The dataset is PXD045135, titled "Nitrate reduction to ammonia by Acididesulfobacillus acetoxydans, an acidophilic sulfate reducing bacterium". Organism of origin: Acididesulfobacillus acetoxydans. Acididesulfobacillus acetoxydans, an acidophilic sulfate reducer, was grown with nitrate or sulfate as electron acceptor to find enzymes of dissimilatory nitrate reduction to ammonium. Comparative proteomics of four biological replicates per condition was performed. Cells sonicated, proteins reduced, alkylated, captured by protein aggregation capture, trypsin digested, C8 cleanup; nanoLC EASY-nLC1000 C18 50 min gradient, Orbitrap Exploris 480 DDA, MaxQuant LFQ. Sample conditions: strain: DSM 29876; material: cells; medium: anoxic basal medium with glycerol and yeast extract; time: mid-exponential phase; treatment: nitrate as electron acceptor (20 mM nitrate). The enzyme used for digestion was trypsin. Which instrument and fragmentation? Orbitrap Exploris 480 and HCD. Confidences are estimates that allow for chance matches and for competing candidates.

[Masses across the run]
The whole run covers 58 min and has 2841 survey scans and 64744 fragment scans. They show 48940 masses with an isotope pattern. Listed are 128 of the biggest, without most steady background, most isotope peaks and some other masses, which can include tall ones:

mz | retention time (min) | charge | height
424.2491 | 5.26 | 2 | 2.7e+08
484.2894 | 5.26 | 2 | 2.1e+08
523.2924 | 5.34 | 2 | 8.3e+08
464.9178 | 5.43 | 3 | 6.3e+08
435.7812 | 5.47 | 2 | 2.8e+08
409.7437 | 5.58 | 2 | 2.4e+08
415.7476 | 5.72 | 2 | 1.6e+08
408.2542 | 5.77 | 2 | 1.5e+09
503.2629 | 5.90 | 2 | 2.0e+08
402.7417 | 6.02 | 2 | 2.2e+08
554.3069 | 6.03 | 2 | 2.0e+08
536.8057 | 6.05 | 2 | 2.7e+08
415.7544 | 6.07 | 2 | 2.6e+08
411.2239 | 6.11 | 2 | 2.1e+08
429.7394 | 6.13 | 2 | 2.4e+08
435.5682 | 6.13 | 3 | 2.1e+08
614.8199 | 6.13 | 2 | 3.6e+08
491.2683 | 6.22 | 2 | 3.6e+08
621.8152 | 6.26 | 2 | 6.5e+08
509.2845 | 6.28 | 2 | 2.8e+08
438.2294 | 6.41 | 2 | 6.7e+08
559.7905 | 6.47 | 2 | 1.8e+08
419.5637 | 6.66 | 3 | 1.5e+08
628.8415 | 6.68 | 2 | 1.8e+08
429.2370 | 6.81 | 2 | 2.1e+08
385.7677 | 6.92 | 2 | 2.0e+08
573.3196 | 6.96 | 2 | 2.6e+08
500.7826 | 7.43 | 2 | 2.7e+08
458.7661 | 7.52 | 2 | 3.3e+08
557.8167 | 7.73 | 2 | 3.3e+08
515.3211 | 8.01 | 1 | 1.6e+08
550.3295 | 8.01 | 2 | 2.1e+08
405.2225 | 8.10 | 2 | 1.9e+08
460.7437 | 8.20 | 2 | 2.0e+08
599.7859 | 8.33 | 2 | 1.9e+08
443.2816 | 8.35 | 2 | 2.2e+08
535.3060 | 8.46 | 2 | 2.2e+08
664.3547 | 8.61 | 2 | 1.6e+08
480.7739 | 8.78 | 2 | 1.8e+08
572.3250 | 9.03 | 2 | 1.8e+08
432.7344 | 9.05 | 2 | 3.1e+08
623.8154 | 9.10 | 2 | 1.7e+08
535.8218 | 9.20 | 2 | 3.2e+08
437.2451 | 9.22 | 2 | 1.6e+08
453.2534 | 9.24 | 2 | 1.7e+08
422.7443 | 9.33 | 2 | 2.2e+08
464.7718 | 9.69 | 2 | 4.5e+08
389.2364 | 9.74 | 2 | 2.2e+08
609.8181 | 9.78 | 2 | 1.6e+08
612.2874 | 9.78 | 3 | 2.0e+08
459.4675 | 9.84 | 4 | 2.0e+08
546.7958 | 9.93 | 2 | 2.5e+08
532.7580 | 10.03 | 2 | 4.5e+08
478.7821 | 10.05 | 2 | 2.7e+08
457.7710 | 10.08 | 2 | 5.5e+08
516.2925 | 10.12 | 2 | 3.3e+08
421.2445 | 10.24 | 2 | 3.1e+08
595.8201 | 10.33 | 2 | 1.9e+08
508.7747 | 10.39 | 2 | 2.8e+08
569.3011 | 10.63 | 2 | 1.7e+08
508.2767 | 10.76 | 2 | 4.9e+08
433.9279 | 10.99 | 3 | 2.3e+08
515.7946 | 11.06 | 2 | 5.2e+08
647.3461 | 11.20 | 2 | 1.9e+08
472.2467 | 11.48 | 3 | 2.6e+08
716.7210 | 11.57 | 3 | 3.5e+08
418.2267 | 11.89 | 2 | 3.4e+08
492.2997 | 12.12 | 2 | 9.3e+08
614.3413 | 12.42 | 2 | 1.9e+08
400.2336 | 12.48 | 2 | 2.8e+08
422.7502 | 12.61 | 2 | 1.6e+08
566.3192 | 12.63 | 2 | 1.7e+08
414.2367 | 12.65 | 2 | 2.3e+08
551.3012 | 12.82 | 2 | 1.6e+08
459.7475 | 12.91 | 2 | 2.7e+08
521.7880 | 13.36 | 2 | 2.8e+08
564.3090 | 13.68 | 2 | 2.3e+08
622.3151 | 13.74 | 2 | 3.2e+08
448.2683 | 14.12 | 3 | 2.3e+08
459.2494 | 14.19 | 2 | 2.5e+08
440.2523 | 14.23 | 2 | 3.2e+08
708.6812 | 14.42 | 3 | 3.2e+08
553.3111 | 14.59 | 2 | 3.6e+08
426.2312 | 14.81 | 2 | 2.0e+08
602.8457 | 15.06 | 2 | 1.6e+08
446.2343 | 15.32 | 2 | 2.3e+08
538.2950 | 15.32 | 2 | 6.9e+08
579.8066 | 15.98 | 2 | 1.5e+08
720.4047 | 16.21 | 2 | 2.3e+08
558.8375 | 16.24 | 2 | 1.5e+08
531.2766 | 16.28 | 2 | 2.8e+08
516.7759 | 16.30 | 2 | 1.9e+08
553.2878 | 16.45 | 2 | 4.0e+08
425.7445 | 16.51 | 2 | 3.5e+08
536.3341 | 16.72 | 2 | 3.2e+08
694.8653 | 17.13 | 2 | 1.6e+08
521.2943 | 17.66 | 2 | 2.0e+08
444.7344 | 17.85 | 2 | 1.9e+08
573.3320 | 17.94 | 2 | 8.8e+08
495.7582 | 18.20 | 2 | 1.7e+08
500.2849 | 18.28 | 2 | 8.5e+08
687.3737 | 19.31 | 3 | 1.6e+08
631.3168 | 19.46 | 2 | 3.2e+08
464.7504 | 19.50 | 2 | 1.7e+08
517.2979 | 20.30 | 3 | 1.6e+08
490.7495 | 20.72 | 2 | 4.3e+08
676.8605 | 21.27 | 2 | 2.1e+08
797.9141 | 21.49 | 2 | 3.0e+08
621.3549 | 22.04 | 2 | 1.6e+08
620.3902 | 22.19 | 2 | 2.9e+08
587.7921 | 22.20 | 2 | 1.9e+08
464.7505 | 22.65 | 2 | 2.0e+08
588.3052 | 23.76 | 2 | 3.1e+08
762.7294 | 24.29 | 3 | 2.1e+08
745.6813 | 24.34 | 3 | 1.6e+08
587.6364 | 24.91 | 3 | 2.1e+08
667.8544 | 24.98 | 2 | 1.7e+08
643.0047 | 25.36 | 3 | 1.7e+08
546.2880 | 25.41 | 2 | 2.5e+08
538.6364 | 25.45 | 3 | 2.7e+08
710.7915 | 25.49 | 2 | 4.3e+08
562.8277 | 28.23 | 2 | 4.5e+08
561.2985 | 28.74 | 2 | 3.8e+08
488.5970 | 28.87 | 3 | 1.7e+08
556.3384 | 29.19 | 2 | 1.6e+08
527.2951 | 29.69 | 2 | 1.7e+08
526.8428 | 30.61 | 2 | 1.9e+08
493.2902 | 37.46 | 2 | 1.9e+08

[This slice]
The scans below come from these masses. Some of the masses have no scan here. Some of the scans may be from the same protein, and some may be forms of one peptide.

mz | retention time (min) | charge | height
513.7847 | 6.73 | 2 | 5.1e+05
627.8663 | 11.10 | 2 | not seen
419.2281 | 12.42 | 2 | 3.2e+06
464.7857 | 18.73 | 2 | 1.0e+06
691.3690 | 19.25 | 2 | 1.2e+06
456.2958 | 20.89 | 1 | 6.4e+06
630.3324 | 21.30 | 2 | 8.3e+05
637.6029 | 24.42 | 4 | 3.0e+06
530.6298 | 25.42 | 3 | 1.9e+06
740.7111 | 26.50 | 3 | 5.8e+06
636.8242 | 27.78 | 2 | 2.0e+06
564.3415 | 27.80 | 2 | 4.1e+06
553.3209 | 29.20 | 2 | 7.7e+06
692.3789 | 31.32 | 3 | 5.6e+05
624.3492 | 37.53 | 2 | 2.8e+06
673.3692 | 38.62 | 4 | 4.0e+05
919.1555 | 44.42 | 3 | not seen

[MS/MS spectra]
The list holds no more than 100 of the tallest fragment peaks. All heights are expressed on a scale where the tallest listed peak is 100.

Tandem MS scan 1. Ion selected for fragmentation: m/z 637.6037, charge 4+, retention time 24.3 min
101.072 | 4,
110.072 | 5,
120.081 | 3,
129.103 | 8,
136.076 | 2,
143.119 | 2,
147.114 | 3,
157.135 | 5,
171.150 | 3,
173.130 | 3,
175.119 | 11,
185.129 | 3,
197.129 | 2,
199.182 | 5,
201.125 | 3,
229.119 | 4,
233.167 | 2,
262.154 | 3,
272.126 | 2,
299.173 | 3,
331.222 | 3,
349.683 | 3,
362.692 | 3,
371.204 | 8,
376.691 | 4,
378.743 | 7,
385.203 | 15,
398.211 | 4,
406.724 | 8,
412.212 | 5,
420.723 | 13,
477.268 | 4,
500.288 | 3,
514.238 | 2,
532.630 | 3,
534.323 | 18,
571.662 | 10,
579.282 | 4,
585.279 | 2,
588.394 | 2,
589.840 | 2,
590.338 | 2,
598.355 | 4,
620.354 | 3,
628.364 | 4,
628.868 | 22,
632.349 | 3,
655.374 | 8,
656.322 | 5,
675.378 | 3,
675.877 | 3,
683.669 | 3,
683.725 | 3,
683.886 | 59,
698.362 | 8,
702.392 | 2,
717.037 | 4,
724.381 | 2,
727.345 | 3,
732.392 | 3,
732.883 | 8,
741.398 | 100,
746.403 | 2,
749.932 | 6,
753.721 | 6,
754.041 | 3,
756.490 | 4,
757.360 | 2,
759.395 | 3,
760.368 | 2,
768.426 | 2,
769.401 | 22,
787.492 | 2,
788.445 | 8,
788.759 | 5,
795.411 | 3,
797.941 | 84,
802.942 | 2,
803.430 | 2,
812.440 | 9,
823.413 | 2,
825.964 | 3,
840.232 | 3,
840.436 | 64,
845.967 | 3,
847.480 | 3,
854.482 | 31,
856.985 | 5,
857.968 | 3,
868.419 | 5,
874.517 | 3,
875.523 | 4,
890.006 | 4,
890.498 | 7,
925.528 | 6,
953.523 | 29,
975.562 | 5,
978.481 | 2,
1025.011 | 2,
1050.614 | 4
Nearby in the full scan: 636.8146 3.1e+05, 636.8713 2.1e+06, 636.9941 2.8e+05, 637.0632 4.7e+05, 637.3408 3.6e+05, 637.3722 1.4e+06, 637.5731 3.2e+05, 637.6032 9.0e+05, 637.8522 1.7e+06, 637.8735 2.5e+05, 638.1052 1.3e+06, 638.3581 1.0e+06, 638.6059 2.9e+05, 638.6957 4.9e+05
Likeliest peptide: ALGRGENAAIIDGNQPVDRVAAAIR
Match confidence: near certain
Source protein: Thymidylate kinase (tmk, A0A8S0XWQ5)
Assignments:
y14²⁺	741.398
y15²⁺	797.941
b9	840.436
y13²⁺	683.886
y16²⁺	854.482
b10	953.523
b8	769.401
y10²⁺	534.323
b8²⁺	385.203
b9²⁺	420.723
y1	175.119
a9	812.440
y14-NH3²⁺	732.883
internal VDR	371.204
y12²⁺	655.374
b7	698.362
y18²⁺	925.528
b9-NH3²⁺	412.212
a2	157.135
y10-NH3	1050.614
b8-NH3²⁺	376.691
y17²⁺	890.006
immonium Q	101.072
y7	756.490
y11²⁺	598.355
b10²⁺	477.268
internal ID	229.119
internal ID-CO	201.125
b7²⁺	349.683
y13-NH3²⁺ isotope	675.877
b2	185.129
y14-H2O²⁺	732.392
y13-NH3²⁺	675.378
y16-NH3²⁺	845.967
y11-NH3²⁺ isotope	590.338
y11-NH3²⁺	589.840
b9-NH3	823.413
internal PV	197.129

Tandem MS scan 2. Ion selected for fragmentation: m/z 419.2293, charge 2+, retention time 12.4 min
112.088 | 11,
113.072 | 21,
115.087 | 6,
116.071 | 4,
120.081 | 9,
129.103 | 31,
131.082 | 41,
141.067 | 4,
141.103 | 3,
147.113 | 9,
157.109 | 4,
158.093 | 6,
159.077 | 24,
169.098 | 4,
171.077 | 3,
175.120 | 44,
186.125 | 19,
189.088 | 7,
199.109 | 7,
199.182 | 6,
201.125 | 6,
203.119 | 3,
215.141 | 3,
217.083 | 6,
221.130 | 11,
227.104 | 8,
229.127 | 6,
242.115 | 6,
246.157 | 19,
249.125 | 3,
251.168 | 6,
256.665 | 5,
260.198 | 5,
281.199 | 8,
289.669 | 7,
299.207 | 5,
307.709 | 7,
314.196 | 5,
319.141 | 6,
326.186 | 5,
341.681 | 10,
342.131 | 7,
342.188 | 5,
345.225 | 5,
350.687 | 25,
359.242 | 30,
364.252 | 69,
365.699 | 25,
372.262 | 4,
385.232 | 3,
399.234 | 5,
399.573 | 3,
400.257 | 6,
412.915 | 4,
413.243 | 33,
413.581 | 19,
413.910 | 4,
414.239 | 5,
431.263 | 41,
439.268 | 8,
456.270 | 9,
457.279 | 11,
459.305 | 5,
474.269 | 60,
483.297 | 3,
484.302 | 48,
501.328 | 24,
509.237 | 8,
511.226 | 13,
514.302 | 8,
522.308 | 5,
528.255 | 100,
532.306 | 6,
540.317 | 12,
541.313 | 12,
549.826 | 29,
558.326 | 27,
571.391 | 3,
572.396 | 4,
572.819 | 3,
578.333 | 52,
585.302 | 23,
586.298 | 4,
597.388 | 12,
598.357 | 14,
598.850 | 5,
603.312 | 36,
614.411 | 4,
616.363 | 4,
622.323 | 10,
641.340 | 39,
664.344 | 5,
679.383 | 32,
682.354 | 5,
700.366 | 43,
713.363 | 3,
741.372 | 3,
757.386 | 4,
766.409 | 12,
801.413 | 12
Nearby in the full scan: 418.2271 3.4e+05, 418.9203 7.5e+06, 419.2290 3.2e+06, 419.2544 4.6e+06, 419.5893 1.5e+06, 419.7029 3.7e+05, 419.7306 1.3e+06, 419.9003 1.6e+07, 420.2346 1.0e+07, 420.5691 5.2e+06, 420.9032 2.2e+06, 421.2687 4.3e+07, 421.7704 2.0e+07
Likeliest peptide: ASTFGNLK
Match confidence: near certain
Source protein: Phosphoenolpyruvate-protein phosphotransferase (DEACI_0757, A0A8S0XV93)
Assignments:
y5	578.333
y4	431.263
a2	131.082
y6	679.383
y1-H2O	129.103
b2	159.077
y7	766.409
y1	147.113
immonium F	120.081
y5²⁺	289.669
b3-H2O	242.115
y2	260.198
y4-NH3	414.239
b2-H2O	141.067
Probable second peptide in the scan: GTGKLTPEDIAR, charge 3, m/z 419.90; its peaks: y1 175.120, y2 246.157, y3 359.242, b5 457.279, y4 474.269, b6 558.326, y5 603.312, y6 700.366, y7 801.413

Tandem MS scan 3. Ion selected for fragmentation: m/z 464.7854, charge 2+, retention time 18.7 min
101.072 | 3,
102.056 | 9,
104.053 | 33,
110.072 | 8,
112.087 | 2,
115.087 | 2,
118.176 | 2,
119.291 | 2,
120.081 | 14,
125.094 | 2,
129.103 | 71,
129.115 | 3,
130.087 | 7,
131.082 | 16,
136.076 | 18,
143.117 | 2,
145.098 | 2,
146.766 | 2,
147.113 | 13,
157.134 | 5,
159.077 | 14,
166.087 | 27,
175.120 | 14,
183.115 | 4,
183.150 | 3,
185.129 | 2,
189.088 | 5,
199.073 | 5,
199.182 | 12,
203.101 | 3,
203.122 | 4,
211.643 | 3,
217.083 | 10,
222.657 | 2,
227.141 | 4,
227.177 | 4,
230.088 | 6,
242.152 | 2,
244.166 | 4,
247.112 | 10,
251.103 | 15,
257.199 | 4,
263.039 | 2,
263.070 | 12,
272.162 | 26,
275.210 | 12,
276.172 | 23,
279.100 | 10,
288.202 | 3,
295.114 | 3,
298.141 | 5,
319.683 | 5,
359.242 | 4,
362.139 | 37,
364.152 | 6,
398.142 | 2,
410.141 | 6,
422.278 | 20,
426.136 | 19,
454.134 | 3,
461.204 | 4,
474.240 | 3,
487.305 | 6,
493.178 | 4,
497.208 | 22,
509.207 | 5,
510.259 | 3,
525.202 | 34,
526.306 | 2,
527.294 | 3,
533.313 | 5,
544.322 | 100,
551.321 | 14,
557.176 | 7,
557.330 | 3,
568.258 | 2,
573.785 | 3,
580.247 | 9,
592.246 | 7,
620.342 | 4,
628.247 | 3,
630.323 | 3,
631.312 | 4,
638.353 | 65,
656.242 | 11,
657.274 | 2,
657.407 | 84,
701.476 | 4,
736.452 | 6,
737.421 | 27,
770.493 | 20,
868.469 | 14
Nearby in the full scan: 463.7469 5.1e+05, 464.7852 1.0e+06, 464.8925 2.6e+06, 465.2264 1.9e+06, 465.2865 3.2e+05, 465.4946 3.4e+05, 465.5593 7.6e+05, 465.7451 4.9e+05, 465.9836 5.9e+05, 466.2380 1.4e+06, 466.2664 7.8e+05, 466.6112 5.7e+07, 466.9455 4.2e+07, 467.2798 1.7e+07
Likeliest peptide: SAILGQALR
Match confidence: near certain
Source protein: Uncharacterized protein (DEACI_2101, A0A8S0Y0G9)
Assignments:
y5	544.322
y6	657.407
b8-NH3	737.421
b3	272.162
y7	770.493
a2	131.082
y1	175.120
b2	159.077
y4	487.305
a3	244.166
y3	359.242
immonium R	129.115
y2	288.202
immonium Q	101.072
y5-NH3	527.294
immonium R-NH3	112.087
Probable second peptide in the scan: VM(ox)DYMVSEFKK, charge 3, m/z 464.89; its peaks: y1 147.113, b2 247.112, y2 275.210, b3 362.139, y3 422.278, b4 525.202, y4 551.321, y5 638.353, b5 656.242, y7 868.469

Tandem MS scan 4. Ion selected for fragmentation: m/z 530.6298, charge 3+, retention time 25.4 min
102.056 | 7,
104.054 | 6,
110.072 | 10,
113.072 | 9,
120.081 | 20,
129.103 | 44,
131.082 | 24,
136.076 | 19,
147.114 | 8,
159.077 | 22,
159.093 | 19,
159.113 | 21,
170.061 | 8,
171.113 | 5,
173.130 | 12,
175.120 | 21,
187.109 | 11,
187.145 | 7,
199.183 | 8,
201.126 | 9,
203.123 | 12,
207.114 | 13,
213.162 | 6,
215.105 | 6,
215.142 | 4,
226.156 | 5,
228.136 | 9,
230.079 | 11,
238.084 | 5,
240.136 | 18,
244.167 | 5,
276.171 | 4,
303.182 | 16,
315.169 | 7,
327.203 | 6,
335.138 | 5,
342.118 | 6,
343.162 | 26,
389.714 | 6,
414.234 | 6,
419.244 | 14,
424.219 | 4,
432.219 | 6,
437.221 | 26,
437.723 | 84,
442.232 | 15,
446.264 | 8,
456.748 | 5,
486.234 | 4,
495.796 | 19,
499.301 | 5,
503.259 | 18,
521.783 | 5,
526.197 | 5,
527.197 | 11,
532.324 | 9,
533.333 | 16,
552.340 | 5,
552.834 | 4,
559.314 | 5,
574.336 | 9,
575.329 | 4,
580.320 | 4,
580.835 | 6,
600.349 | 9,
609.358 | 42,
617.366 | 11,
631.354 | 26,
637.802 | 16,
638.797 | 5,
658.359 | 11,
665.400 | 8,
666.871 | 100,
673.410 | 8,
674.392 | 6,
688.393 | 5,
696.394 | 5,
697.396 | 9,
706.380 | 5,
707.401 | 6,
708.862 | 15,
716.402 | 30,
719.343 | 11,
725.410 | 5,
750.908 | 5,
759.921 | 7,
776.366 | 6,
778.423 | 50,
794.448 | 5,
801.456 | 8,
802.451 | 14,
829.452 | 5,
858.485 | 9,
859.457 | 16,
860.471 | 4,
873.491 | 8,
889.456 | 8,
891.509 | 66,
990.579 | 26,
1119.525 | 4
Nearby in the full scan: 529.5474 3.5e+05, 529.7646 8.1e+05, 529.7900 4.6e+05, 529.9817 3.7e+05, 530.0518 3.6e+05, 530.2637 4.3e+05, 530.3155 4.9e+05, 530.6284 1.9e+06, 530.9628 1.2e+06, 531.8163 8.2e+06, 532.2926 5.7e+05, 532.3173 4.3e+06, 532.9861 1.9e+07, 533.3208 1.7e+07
Likeliest peptide: ASVDGGLVLFKAEQR
Match confidence: near certain
Source protein: Pyridoxal 5'-phosphate synthase (DEACI_1731, A0A8S0WQF2)
Assignments:
y12²⁺	666.871
y7	891.509
y6	778.423
y11²⁺	609.358
y13²⁺	716.402
y8	990.579
internal DGGL	343.162
y5	631.354
a2	131.082
b2	159.077
internal SV-CO	159.113
y1	175.120
immonium F	120.081
y8²⁺	495.796
y4	503.259
b3-H2O	240.136
y2	303.182
internal DGG	230.079
y12-NH3²⁺	658.359
internal SV	187.109
internal GGL	228.136
y11-H2O²⁺	600.349
y7²⁺	446.264
y7-H2O	873.491
y14²⁺	759.921
immonium E	102.056
internal GGLV	327.203
internal VD	215.105
internal LV	213.162
y6²⁺	389.714
y13-H2O²⁺	707.401
y3	432.219
b9-H2O	794.448
internal GL	171.113
y9²⁺	552.340
y14-H2O²⁺	750.908
internal FK	276.171
y4-NH3	486.234

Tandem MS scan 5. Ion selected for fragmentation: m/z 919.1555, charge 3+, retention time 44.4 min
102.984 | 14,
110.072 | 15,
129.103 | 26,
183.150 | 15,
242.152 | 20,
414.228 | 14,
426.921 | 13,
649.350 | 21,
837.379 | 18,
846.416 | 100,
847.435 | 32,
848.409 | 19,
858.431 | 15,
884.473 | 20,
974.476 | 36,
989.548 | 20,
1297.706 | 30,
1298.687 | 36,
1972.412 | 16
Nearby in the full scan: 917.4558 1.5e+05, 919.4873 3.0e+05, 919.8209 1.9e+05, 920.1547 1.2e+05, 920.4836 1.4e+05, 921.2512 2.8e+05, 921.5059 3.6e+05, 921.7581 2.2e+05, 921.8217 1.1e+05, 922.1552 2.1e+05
Likeliest peptide: AVAYETIQLPDGSLPLLQPMSEVAGR
Match confidence: toss-up
Source protein: Alanine dehydrogenase (DEACI_1162, A0A8S0W2B4), if the peptide is right
Assignments:
y8	846.416
y9	974.476
y12	1297.706
y12²⁺	649.350
b9	989.548
b3	242.152
b8-H2O	858.431

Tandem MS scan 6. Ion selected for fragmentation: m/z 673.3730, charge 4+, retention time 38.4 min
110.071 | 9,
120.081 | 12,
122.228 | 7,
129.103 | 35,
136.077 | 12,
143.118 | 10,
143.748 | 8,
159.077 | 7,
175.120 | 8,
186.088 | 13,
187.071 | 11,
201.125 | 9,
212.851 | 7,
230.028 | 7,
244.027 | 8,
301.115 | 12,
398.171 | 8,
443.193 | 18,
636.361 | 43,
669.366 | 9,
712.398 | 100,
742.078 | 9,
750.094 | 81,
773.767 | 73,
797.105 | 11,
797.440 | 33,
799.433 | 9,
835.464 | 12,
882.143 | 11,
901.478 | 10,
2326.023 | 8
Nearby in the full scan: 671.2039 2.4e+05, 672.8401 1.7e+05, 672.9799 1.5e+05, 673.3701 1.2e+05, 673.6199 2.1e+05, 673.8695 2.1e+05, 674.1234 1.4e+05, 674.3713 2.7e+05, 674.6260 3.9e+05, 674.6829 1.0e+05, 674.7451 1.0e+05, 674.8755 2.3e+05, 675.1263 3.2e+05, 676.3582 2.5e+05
Likeliest peptide: GENAAIIDGNQPVDRVAAAIRAELAR
Match confidence: very likely
Source protein: Thymidylate kinase (tmk, A0A8S0XWQ5)
Assignments:
y20³⁺	712.398
y21³⁺	750.094
y22³⁺	773.767
y18³⁺	636.361
y23³⁺	797.440
b5	443.193
internal NA	186.088
b3	301.115
y24³⁺	835.464
b2	187.071
b7	669.366
y1	175.120
a2	159.077

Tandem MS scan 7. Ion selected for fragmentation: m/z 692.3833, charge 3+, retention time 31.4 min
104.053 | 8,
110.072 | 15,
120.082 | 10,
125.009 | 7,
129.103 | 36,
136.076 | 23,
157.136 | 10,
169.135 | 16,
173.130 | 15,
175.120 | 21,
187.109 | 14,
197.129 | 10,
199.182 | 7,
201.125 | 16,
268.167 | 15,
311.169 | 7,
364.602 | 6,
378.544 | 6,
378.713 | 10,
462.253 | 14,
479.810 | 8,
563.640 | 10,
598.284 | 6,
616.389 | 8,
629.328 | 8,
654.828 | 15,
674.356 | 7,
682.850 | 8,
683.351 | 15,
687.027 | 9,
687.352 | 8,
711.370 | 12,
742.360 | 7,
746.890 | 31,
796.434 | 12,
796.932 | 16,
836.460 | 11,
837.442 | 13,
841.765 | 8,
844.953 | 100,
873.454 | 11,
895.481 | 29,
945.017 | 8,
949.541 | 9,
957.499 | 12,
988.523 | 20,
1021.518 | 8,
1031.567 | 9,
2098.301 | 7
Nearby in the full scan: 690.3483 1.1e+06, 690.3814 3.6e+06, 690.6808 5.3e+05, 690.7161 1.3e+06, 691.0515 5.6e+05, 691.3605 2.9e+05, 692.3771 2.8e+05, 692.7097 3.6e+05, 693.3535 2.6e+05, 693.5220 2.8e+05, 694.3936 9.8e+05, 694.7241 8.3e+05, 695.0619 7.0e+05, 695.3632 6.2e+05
Likeliest peptide: VSVTPVALIGSGFNRDGMVR
Match confidence: very likely
Source protein: UPF0210 protein DEACI_1811 (DEACI_1811, A0A8S0W2Z5)
Assignments:
y16²⁺	844.953
y14²⁺	746.890
y17²⁺	895.481
y1	175.120
y19²⁺	988.523
y15²⁺ isotope	796.932
internal PV-CO	169.135
internal VT	201.125
b3-H2O	268.167
internal VT-CO	173.130
y12²⁺	654.828
y4	462.253
b2	187.109
y13²⁺	711.370
y15²⁺	796.434
internal PV	197.129
immonium F	120.082
y18²⁺	945.017
immonium M	104.053
y11²⁺	598.284

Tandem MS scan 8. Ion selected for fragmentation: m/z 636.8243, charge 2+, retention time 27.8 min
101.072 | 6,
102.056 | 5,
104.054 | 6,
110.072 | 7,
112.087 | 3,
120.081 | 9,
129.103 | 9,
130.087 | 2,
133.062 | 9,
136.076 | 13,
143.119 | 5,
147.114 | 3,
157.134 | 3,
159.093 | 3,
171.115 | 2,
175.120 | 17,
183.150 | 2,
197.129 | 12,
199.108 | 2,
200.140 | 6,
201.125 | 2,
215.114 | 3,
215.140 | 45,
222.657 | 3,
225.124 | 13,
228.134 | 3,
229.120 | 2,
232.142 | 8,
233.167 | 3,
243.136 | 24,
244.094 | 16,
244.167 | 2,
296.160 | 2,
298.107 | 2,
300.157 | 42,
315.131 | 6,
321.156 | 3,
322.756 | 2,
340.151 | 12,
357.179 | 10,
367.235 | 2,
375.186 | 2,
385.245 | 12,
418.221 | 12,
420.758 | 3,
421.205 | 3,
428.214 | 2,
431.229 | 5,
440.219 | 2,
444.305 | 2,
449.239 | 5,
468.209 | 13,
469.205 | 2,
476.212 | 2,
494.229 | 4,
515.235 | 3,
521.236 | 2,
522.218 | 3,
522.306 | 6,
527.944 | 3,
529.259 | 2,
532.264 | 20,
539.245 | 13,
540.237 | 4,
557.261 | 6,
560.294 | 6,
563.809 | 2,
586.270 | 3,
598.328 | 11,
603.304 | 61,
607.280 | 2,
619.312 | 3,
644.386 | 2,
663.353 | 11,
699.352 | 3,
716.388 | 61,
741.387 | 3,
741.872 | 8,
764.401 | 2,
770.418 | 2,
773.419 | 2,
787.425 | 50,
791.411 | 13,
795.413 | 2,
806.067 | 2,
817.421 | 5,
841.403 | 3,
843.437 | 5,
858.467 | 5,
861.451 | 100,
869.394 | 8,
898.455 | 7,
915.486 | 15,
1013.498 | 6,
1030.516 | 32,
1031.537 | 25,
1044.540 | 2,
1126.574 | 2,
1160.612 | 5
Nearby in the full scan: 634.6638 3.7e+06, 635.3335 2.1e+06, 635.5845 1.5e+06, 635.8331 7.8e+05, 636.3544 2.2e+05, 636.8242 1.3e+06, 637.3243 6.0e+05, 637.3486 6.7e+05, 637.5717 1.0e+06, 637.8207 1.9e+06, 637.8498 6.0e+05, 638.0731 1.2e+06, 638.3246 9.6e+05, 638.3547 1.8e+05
Likeliest peptide: ELDQALANWGR
Match confidence: near certain
Source protein: Glycerate 3-kinase (DEACI_0356, A0A8S0X0B1)
Assignments:
y6	716.388
y5	603.304
y7	787.425
a2	215.140
y9	1030.516
b2	243.136
y4	532.264
y1	175.120
internal DQ	244.094
y8	915.486
b4-H2O	468.209
b5-H2O	539.245
b2-H2O	225.124
b3-H2O	340.151
y3	418.221
internal LDQ	357.179
y2	232.142
y8-NH3	898.455
internal DQA	315.131
immonium Q	101.072
b5	557.261
a1	102.056
b5-NH3	540.237
y2-NH3	215.114
immonium R-NH3	112.087
b7	741.387
immonium W	159.093
y4-NH3	515.235
internal LD	229.120
internal LDQA	428.214
y10-NH3	1126.574
internal LD-CO	201.125
Probable second peptide in the scan: IEGIPTPYLDR, charge 2, m/z 637.35; its peaks: b3 300.157, y5 663.353, y6 764.401, y7 861.451

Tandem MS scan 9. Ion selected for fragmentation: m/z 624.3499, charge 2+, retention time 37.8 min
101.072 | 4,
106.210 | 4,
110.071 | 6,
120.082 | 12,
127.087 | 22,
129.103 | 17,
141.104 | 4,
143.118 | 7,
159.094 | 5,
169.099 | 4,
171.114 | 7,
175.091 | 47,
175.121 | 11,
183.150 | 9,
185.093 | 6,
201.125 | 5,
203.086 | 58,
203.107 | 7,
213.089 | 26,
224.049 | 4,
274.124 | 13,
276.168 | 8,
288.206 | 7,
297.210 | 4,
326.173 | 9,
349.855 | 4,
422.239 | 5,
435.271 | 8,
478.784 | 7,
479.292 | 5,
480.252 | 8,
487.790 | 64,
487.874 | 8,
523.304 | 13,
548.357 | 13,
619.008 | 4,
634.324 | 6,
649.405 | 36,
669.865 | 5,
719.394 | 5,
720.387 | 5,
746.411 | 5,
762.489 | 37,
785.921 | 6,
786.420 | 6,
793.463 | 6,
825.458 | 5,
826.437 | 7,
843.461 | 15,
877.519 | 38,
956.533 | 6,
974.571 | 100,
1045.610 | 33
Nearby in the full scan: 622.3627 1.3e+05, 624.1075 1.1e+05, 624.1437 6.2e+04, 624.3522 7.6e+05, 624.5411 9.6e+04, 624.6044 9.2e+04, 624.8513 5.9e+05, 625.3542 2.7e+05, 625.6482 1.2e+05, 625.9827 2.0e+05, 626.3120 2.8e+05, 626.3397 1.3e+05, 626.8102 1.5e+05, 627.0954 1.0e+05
Likeliest peptide: AMAPDLTLFIR
Match confidence: near certain
Source protein: Thymidylate kinase (tmk, A0A8S0XWQ5)
Assignments:
y8	974.571
y8²⁺	487.790
b2	203.086
a2	175.091
y7	877.519
y6	762.489
y5	649.405
y9	1045.610
internal PD	213.089
y4	548.357
y9²⁺	523.304
b3	274.124
immonium F	120.082
y1	175.121
internal PDL	326.173
y3	435.271
y2	288.206
y8-H2O²⁺	478.784
internal PD-CO	185.093
internal AP	169.099
internal AP-CO	141.104

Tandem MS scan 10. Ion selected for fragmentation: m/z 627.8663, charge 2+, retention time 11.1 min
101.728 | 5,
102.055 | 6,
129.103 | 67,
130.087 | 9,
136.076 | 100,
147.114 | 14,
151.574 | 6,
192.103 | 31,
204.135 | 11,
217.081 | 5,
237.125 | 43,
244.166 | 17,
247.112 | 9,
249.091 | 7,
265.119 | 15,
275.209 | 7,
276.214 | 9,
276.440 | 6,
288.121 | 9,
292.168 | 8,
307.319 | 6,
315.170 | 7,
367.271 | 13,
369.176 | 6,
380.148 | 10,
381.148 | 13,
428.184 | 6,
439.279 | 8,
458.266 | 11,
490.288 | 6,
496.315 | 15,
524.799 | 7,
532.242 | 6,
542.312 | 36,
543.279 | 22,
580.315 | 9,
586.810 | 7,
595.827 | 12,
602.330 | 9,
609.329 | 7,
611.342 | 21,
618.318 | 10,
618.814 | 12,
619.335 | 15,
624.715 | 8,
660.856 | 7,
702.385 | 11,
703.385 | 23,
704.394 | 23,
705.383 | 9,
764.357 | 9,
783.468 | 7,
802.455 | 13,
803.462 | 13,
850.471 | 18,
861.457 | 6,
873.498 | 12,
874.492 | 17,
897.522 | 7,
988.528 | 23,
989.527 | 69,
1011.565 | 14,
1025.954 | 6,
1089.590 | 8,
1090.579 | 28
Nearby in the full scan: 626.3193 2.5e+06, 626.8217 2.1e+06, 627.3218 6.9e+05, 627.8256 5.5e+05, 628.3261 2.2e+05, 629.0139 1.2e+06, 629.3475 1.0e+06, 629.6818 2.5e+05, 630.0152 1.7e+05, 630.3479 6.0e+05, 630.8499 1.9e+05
Likeliest peptide: ARVTILENNPK
Match confidence: very likely
Source protein: Alanine dehydrogenase (DEACI_1162, A0A8S0W2B4)
Assignments:
y1-H2O	129.103
y2	244.166
b9	1011.565
y1	147.114
y1-NH3	130.087
b8	897.522
immonium E	102.055

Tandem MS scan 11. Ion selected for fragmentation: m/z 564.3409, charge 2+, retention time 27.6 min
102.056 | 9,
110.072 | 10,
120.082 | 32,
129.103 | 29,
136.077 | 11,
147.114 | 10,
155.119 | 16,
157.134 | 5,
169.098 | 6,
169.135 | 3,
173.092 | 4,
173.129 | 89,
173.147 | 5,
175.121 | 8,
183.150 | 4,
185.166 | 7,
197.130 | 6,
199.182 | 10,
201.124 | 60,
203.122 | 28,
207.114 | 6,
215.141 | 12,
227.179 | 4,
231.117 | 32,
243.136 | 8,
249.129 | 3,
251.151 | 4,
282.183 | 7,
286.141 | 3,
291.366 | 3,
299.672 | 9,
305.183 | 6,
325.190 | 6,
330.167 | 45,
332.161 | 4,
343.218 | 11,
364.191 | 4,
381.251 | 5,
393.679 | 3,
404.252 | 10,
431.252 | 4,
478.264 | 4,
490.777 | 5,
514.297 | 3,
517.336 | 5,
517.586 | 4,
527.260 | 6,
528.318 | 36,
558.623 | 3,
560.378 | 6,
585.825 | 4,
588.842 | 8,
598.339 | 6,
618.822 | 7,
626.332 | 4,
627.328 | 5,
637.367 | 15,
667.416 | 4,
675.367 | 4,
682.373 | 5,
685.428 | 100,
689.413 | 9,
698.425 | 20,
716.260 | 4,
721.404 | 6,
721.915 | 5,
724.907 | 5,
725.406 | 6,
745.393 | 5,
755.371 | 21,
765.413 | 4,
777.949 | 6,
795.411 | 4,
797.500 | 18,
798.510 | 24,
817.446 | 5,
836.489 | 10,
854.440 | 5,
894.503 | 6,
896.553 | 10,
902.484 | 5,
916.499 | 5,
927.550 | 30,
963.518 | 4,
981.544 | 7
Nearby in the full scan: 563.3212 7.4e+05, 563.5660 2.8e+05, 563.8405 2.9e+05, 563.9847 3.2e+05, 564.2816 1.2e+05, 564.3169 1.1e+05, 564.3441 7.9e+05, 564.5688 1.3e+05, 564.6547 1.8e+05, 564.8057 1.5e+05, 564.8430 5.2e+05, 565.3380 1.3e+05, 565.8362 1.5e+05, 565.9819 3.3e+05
Likeliest peptide: SLEIPAIVGTK
Match confidence: near certain
Source protein: Phosphoenolpyruvate-protein phosphotransferase (DEACI_0757, A0A8S0XV93)
Assignments:
y7	685.428
a2	173.129
b2	201.124
b3	330.167
y9	927.550
y1-H2O	129.103
y8	798.510
internal LE-CO	215.141
y7²⁺	343.218
y1	147.114
y4	404.252
immonium E	102.056
internal LE	243.136
internal IPA	282.183
y3	305.183
internal PA	169.098
y5	517.336
internal PAIV	381.251
y7-H2O	667.416

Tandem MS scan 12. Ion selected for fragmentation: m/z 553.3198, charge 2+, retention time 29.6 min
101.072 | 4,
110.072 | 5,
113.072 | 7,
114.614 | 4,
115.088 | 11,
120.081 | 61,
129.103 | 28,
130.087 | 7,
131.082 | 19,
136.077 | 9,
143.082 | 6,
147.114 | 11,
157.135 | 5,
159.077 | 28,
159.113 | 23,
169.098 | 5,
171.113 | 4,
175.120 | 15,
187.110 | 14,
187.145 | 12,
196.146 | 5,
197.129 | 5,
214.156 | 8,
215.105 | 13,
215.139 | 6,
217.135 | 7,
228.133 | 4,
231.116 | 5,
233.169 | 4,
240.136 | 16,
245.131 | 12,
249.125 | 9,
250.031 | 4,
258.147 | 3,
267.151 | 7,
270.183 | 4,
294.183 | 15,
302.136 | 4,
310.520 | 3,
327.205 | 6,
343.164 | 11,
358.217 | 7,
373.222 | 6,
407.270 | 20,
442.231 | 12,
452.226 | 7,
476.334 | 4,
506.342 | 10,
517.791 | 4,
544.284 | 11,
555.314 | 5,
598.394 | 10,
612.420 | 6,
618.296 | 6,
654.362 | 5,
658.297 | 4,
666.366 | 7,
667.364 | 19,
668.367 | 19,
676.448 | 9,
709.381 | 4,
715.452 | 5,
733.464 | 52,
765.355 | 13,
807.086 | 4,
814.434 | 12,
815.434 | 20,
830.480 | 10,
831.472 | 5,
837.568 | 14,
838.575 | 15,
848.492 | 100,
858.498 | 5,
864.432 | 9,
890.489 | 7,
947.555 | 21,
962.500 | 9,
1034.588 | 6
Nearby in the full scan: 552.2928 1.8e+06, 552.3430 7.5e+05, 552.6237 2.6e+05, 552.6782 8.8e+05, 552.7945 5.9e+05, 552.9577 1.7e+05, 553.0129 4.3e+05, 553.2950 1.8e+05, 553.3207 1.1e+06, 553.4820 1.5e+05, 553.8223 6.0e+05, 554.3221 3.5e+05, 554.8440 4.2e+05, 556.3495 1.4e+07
Compared with scan 4, this peptide measures about 484.24 Da lighter. Recurring here: scan 4's b2. Shifted by that mass, divided by the ion's charge: that scan's y5 to 147.114 (y1 here), y6 to 294.183 (y2 here), y7 to 407.270 (y3 here), y8 to 506.342 (y4 here), y14²⁺ to 517.791 (y10²⁺ here).
Likeliest peptide: ASVDGGLVLFK
Match confidence: near certain
Source protein: Pyridoxal 5'-phosphate synthase (DEACI_1731, A0A8S0WQF2)
Assignments:
y8	848.492
immonium F	120.081
y7	733.464
y1-H2O	129.103
b2	159.077
internal SV-CO	159.113
y9	947.555
y3	407.270
a2	131.082
b3-H2O	240.136
y2	294.183
internal SV	187.110
internal VD	215.105
y1	147.114
internal DGGL	343.164
y8-H2O	830.480
y4	506.342
y6	676.448
y1-NH3	130.087
internal GGLV	327.205
y10	1034.588
internal SV-H2O	169.098
y8-NH3	831.472
internal GL	171.113
y10²⁺	517.791
internal GLV	270.183
internal SVD	302.136
b3	258.147

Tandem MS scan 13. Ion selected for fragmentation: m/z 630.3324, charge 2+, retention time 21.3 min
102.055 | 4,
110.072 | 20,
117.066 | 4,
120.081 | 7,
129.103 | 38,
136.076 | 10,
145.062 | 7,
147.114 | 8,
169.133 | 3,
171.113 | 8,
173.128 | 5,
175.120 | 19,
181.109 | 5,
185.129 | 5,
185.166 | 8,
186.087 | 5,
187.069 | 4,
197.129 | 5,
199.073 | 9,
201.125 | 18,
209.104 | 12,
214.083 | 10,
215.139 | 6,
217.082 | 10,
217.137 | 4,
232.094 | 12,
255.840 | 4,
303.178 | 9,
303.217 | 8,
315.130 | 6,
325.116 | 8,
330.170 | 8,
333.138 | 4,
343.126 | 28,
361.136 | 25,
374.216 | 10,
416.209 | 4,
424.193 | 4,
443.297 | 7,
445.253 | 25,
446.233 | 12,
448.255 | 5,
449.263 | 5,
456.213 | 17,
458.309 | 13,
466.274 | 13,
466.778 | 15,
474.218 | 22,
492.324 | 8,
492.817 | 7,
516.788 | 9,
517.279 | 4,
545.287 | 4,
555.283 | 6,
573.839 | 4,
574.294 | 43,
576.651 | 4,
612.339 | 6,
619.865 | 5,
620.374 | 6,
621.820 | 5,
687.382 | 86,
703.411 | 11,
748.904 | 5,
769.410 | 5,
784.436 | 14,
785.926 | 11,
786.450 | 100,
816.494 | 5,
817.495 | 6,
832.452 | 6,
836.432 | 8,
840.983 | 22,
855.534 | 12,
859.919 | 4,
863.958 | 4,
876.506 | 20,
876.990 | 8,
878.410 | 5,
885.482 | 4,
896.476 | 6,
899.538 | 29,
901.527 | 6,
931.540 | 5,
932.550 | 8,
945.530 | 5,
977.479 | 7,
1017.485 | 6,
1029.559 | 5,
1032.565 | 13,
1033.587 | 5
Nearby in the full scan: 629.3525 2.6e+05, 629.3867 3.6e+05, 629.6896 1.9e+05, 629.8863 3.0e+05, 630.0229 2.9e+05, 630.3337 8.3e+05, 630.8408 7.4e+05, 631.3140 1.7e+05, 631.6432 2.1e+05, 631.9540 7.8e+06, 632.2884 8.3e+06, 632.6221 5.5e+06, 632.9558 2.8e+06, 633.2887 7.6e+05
Likeliest peptide: SGSEIVLEAAGAR
Match confidence: very likely
Source protein: Glycerate 3-kinase (DEACI_0356, A0A8S0X0B1)
Assignments:
y8	786.450
y7	687.382
y6	574.294
y9	899.538
b4-H2O	343.126
b4	361.136
y5	445.253
b5	474.218
y1	175.120
b5-H2O	456.213
b3	232.094
y4	374.216
internal SE	217.082
b3-H2O	214.083
y3	303.178
internal SE-H2O	199.073
internal SEI	330.170
b2	145.062
b6-H2O	555.283
p-NH3²⁺	621.820
immonium E	102.055
a2	117.066

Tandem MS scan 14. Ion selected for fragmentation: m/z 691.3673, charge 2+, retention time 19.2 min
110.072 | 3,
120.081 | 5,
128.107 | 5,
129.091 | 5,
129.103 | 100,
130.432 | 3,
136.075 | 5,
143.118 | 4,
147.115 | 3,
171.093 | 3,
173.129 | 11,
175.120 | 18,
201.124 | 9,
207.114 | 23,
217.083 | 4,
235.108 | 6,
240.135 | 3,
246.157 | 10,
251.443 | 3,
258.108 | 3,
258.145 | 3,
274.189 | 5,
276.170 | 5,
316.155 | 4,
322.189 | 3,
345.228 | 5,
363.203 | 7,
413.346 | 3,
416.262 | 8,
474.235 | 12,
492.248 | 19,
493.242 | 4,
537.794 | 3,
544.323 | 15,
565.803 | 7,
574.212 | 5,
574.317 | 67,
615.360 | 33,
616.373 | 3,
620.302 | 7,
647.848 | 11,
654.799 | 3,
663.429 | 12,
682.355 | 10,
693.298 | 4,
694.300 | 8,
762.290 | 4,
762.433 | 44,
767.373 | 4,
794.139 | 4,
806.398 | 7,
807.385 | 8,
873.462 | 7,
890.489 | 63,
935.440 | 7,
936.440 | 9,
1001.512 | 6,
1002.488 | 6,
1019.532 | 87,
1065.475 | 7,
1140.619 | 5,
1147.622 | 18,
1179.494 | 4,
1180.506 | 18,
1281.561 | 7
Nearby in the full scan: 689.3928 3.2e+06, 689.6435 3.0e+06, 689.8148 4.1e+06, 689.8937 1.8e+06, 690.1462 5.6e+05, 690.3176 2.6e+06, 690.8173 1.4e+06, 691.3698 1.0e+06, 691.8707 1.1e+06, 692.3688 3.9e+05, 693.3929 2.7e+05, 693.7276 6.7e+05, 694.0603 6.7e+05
Likeliest peptide: SFKEQFAQAVAR
Match confidence: near certain
Source protein: Small integral membrane protein (DUF2273) (DEACI_2504, A0A8S0W3Z9)
Assignments:
y9	1019.532
y10²⁺	574.317
y8	890.489
y7	762.433
y6	615.360
a2	207.114
b4	492.248
y10	1147.622
y1	175.120
y5	544.323
b4-H2O	474.235
y11²⁺	647.848
y2	246.157
p-H2O²⁺	682.355
y4	416.262
b3	363.203
y10-NH3²⁺	565.803
b5	620.302
y8-NH3	873.462
b2	235.108
y9-H2O	1001.512
y3	345.228
internal FK	276.170
immonium F	120.081
b6	767.373
internal KE-H2O	240.135
internal KE	258.145
internal EQ	258.108

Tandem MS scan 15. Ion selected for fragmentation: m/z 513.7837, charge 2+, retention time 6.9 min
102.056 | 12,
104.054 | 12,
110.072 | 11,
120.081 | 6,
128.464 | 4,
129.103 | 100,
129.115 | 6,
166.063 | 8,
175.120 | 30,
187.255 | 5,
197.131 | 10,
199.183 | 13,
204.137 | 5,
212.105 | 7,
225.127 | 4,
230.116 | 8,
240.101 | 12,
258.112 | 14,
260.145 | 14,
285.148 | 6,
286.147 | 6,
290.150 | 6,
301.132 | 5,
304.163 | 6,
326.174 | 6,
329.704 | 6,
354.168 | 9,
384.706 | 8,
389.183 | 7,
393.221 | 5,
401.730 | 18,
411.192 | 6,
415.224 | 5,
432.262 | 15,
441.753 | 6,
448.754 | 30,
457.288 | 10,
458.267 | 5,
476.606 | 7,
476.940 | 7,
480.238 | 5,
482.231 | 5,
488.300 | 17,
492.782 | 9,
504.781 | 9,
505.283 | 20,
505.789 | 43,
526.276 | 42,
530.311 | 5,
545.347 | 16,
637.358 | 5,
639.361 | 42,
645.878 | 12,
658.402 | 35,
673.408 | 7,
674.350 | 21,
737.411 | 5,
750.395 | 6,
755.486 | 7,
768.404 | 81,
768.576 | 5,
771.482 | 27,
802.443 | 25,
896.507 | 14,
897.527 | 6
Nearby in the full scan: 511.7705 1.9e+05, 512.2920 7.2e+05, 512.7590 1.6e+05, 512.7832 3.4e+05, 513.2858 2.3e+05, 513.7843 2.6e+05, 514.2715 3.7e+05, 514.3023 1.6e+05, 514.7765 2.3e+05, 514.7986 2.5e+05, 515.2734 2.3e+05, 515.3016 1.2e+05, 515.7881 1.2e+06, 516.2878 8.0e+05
Likeliest peptide: (pyro)-QLEQIKER
Match confidence: near certain
Source protein: Phosphoenolpyruvate-protein phosphotransferase (DEACI_0757, A0A8S0XV93)
Assignments:
y1	175.120
y6	802.443
p-NH3²⁺	505.283
y6²⁺	401.730
y4	545.347
y3	432.262
immonium E	102.056
a2	197.131
b3	354.168
p-H2O²⁺	504.781
y5	673.408
immonium R	129.115
y2-H2O	286.147
y7-H2O	897.527
y2	304.163
a3	326.174
y6-NH3²⁺	393.221
y7²⁺	458.267
y3-NH3	415.224
b4	482.231
b2	225.127
Probable second peptide in the scan: MKEIHVDR, charge 2, m/z 514.27; its peaks: b2 260.145, y2 290.150, y4 526.276, y5 639.361, y6 768.404, y7 896.507

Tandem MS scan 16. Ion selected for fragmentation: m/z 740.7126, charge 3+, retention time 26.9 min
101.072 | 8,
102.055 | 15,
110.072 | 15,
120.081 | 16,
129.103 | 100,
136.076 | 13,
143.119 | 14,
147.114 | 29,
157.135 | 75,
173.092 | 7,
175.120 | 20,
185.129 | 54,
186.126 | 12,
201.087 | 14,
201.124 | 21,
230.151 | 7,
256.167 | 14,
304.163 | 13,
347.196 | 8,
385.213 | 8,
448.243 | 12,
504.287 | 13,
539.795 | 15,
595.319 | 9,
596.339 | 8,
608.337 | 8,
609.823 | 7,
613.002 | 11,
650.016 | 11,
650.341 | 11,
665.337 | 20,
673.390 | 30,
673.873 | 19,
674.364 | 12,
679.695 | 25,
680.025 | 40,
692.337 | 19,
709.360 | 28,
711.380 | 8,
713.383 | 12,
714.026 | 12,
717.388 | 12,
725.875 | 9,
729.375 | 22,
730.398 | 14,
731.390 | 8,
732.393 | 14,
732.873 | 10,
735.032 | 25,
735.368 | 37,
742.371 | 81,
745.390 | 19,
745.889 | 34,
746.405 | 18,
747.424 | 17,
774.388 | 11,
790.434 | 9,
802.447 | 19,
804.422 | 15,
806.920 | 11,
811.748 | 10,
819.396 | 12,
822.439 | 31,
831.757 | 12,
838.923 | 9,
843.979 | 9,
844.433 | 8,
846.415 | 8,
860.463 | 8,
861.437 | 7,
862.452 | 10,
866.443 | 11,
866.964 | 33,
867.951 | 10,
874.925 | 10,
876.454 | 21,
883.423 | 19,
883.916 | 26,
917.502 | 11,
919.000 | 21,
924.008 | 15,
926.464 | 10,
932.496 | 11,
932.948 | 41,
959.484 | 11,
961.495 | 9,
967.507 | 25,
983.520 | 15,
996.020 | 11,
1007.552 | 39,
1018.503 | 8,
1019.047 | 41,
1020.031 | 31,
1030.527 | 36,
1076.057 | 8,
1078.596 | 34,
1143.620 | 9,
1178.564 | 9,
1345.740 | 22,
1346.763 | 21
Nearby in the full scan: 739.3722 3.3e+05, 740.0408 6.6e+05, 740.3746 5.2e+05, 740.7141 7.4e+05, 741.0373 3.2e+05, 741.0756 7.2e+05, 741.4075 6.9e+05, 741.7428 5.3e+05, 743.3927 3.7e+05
Likeliest peptide: no confident match
Seems to contain ions of: ALAETKDFPGIAGKINFTAEK, charge 3, m/z 741.07; its peaks: y1 147.114, b2 185.129, b3 256.167, y4 448.243, b7 729.375, y7 822.439, y9 1007.552, b10 1030.527, y10 1078.596, y13 1345.740

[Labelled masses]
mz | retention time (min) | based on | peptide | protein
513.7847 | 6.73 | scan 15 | (pyro)-QLEQIKER | Phosphoenolpyruvate-protein phosphotransferase (A0A8S0XV93)
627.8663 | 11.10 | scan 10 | ARVTILENNPK | Alanine dehydrogenase (A0A8S0W2B4)
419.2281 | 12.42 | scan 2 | ASTFGNLK | Phosphoenolpyruvate-protein phosphotransferase (A0A8S0XV93)
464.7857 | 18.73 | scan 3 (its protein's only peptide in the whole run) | SAILGQALR | Uncharacterized protein (A0A8S0Y0G9) (rests on one peptide)
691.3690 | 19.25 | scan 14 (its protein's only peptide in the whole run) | SFKEQFAQAVAR | Small integral membrane protein (DUF2273) (A0A8S0W3Z9) (rests on one peptide)
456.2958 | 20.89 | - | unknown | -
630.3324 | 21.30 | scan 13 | SGSEIVLEAAGAR | Glycerate 3-kinase (A0A8S0X0B1)
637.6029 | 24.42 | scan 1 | ALGRGENAAIIDGNQPVDRVAAAIR | tmk
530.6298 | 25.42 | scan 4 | ASVDGGLVLFKAEQR | Pyridoxal 5'-phosphate synthase (A0A8S0WQF2)
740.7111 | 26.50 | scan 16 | unknown | -
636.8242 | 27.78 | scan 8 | ELDQALANWGR | Glycerate 3-kinase (A0A8S0X0B1)
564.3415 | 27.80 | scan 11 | SLEIPAIVGTK | Phosphoenolpyruvate-protein phosphotransferase (A0A8S0XV93)
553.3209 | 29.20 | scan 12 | ASVDGGLVLFK | Pyridoxal 5'-phosphate synthase (A0A8S0WQF2)
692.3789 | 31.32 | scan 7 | VSVTPVALIGSGFNRDGMVR | UPF0210 protein DEACI_1811 (A0A8S0W2Z5)
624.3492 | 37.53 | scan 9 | AMAPDLTLFIR | tmk
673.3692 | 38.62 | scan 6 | GENAAIIDGNQPVDRVAAAIRAELAR | tmk
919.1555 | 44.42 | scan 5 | AVAYETIQLPDGSLPLLQPMSEVAGR (uncertain) | Alanine dehydrogenase (A0A8S0W2B4), if the peptide is right

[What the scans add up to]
- Scans 1, 6 and 9: 3 peptides of Thymidylate kinase (tmk, A0A8S0XWQ5). These scans cover residues 130-140 and 180-209 of its 216 residues.
- Scans 2, 11 and 15: 3 peptides of Phosphoenolpyruvate-protein phosphotransferase (DEACI_0757, A0A8S0XV93). These scans cover residues 50-57, 191-201 and 375-382 of its 565 residues.
- Scans 4 and 12: 2 peptides of Pyridoxal 5'-phosphate synthase (DEACI_1731, A0A8S0WQF2). These scans cover residues 85-99 of its 103 residues.
- Scans 8 and 13: 2 peptides of Glycerate 3-kinase (DEACI_0356, A0A8S0X0B1). These scans cover residues 221-231 and 267-279 of its 383 residues.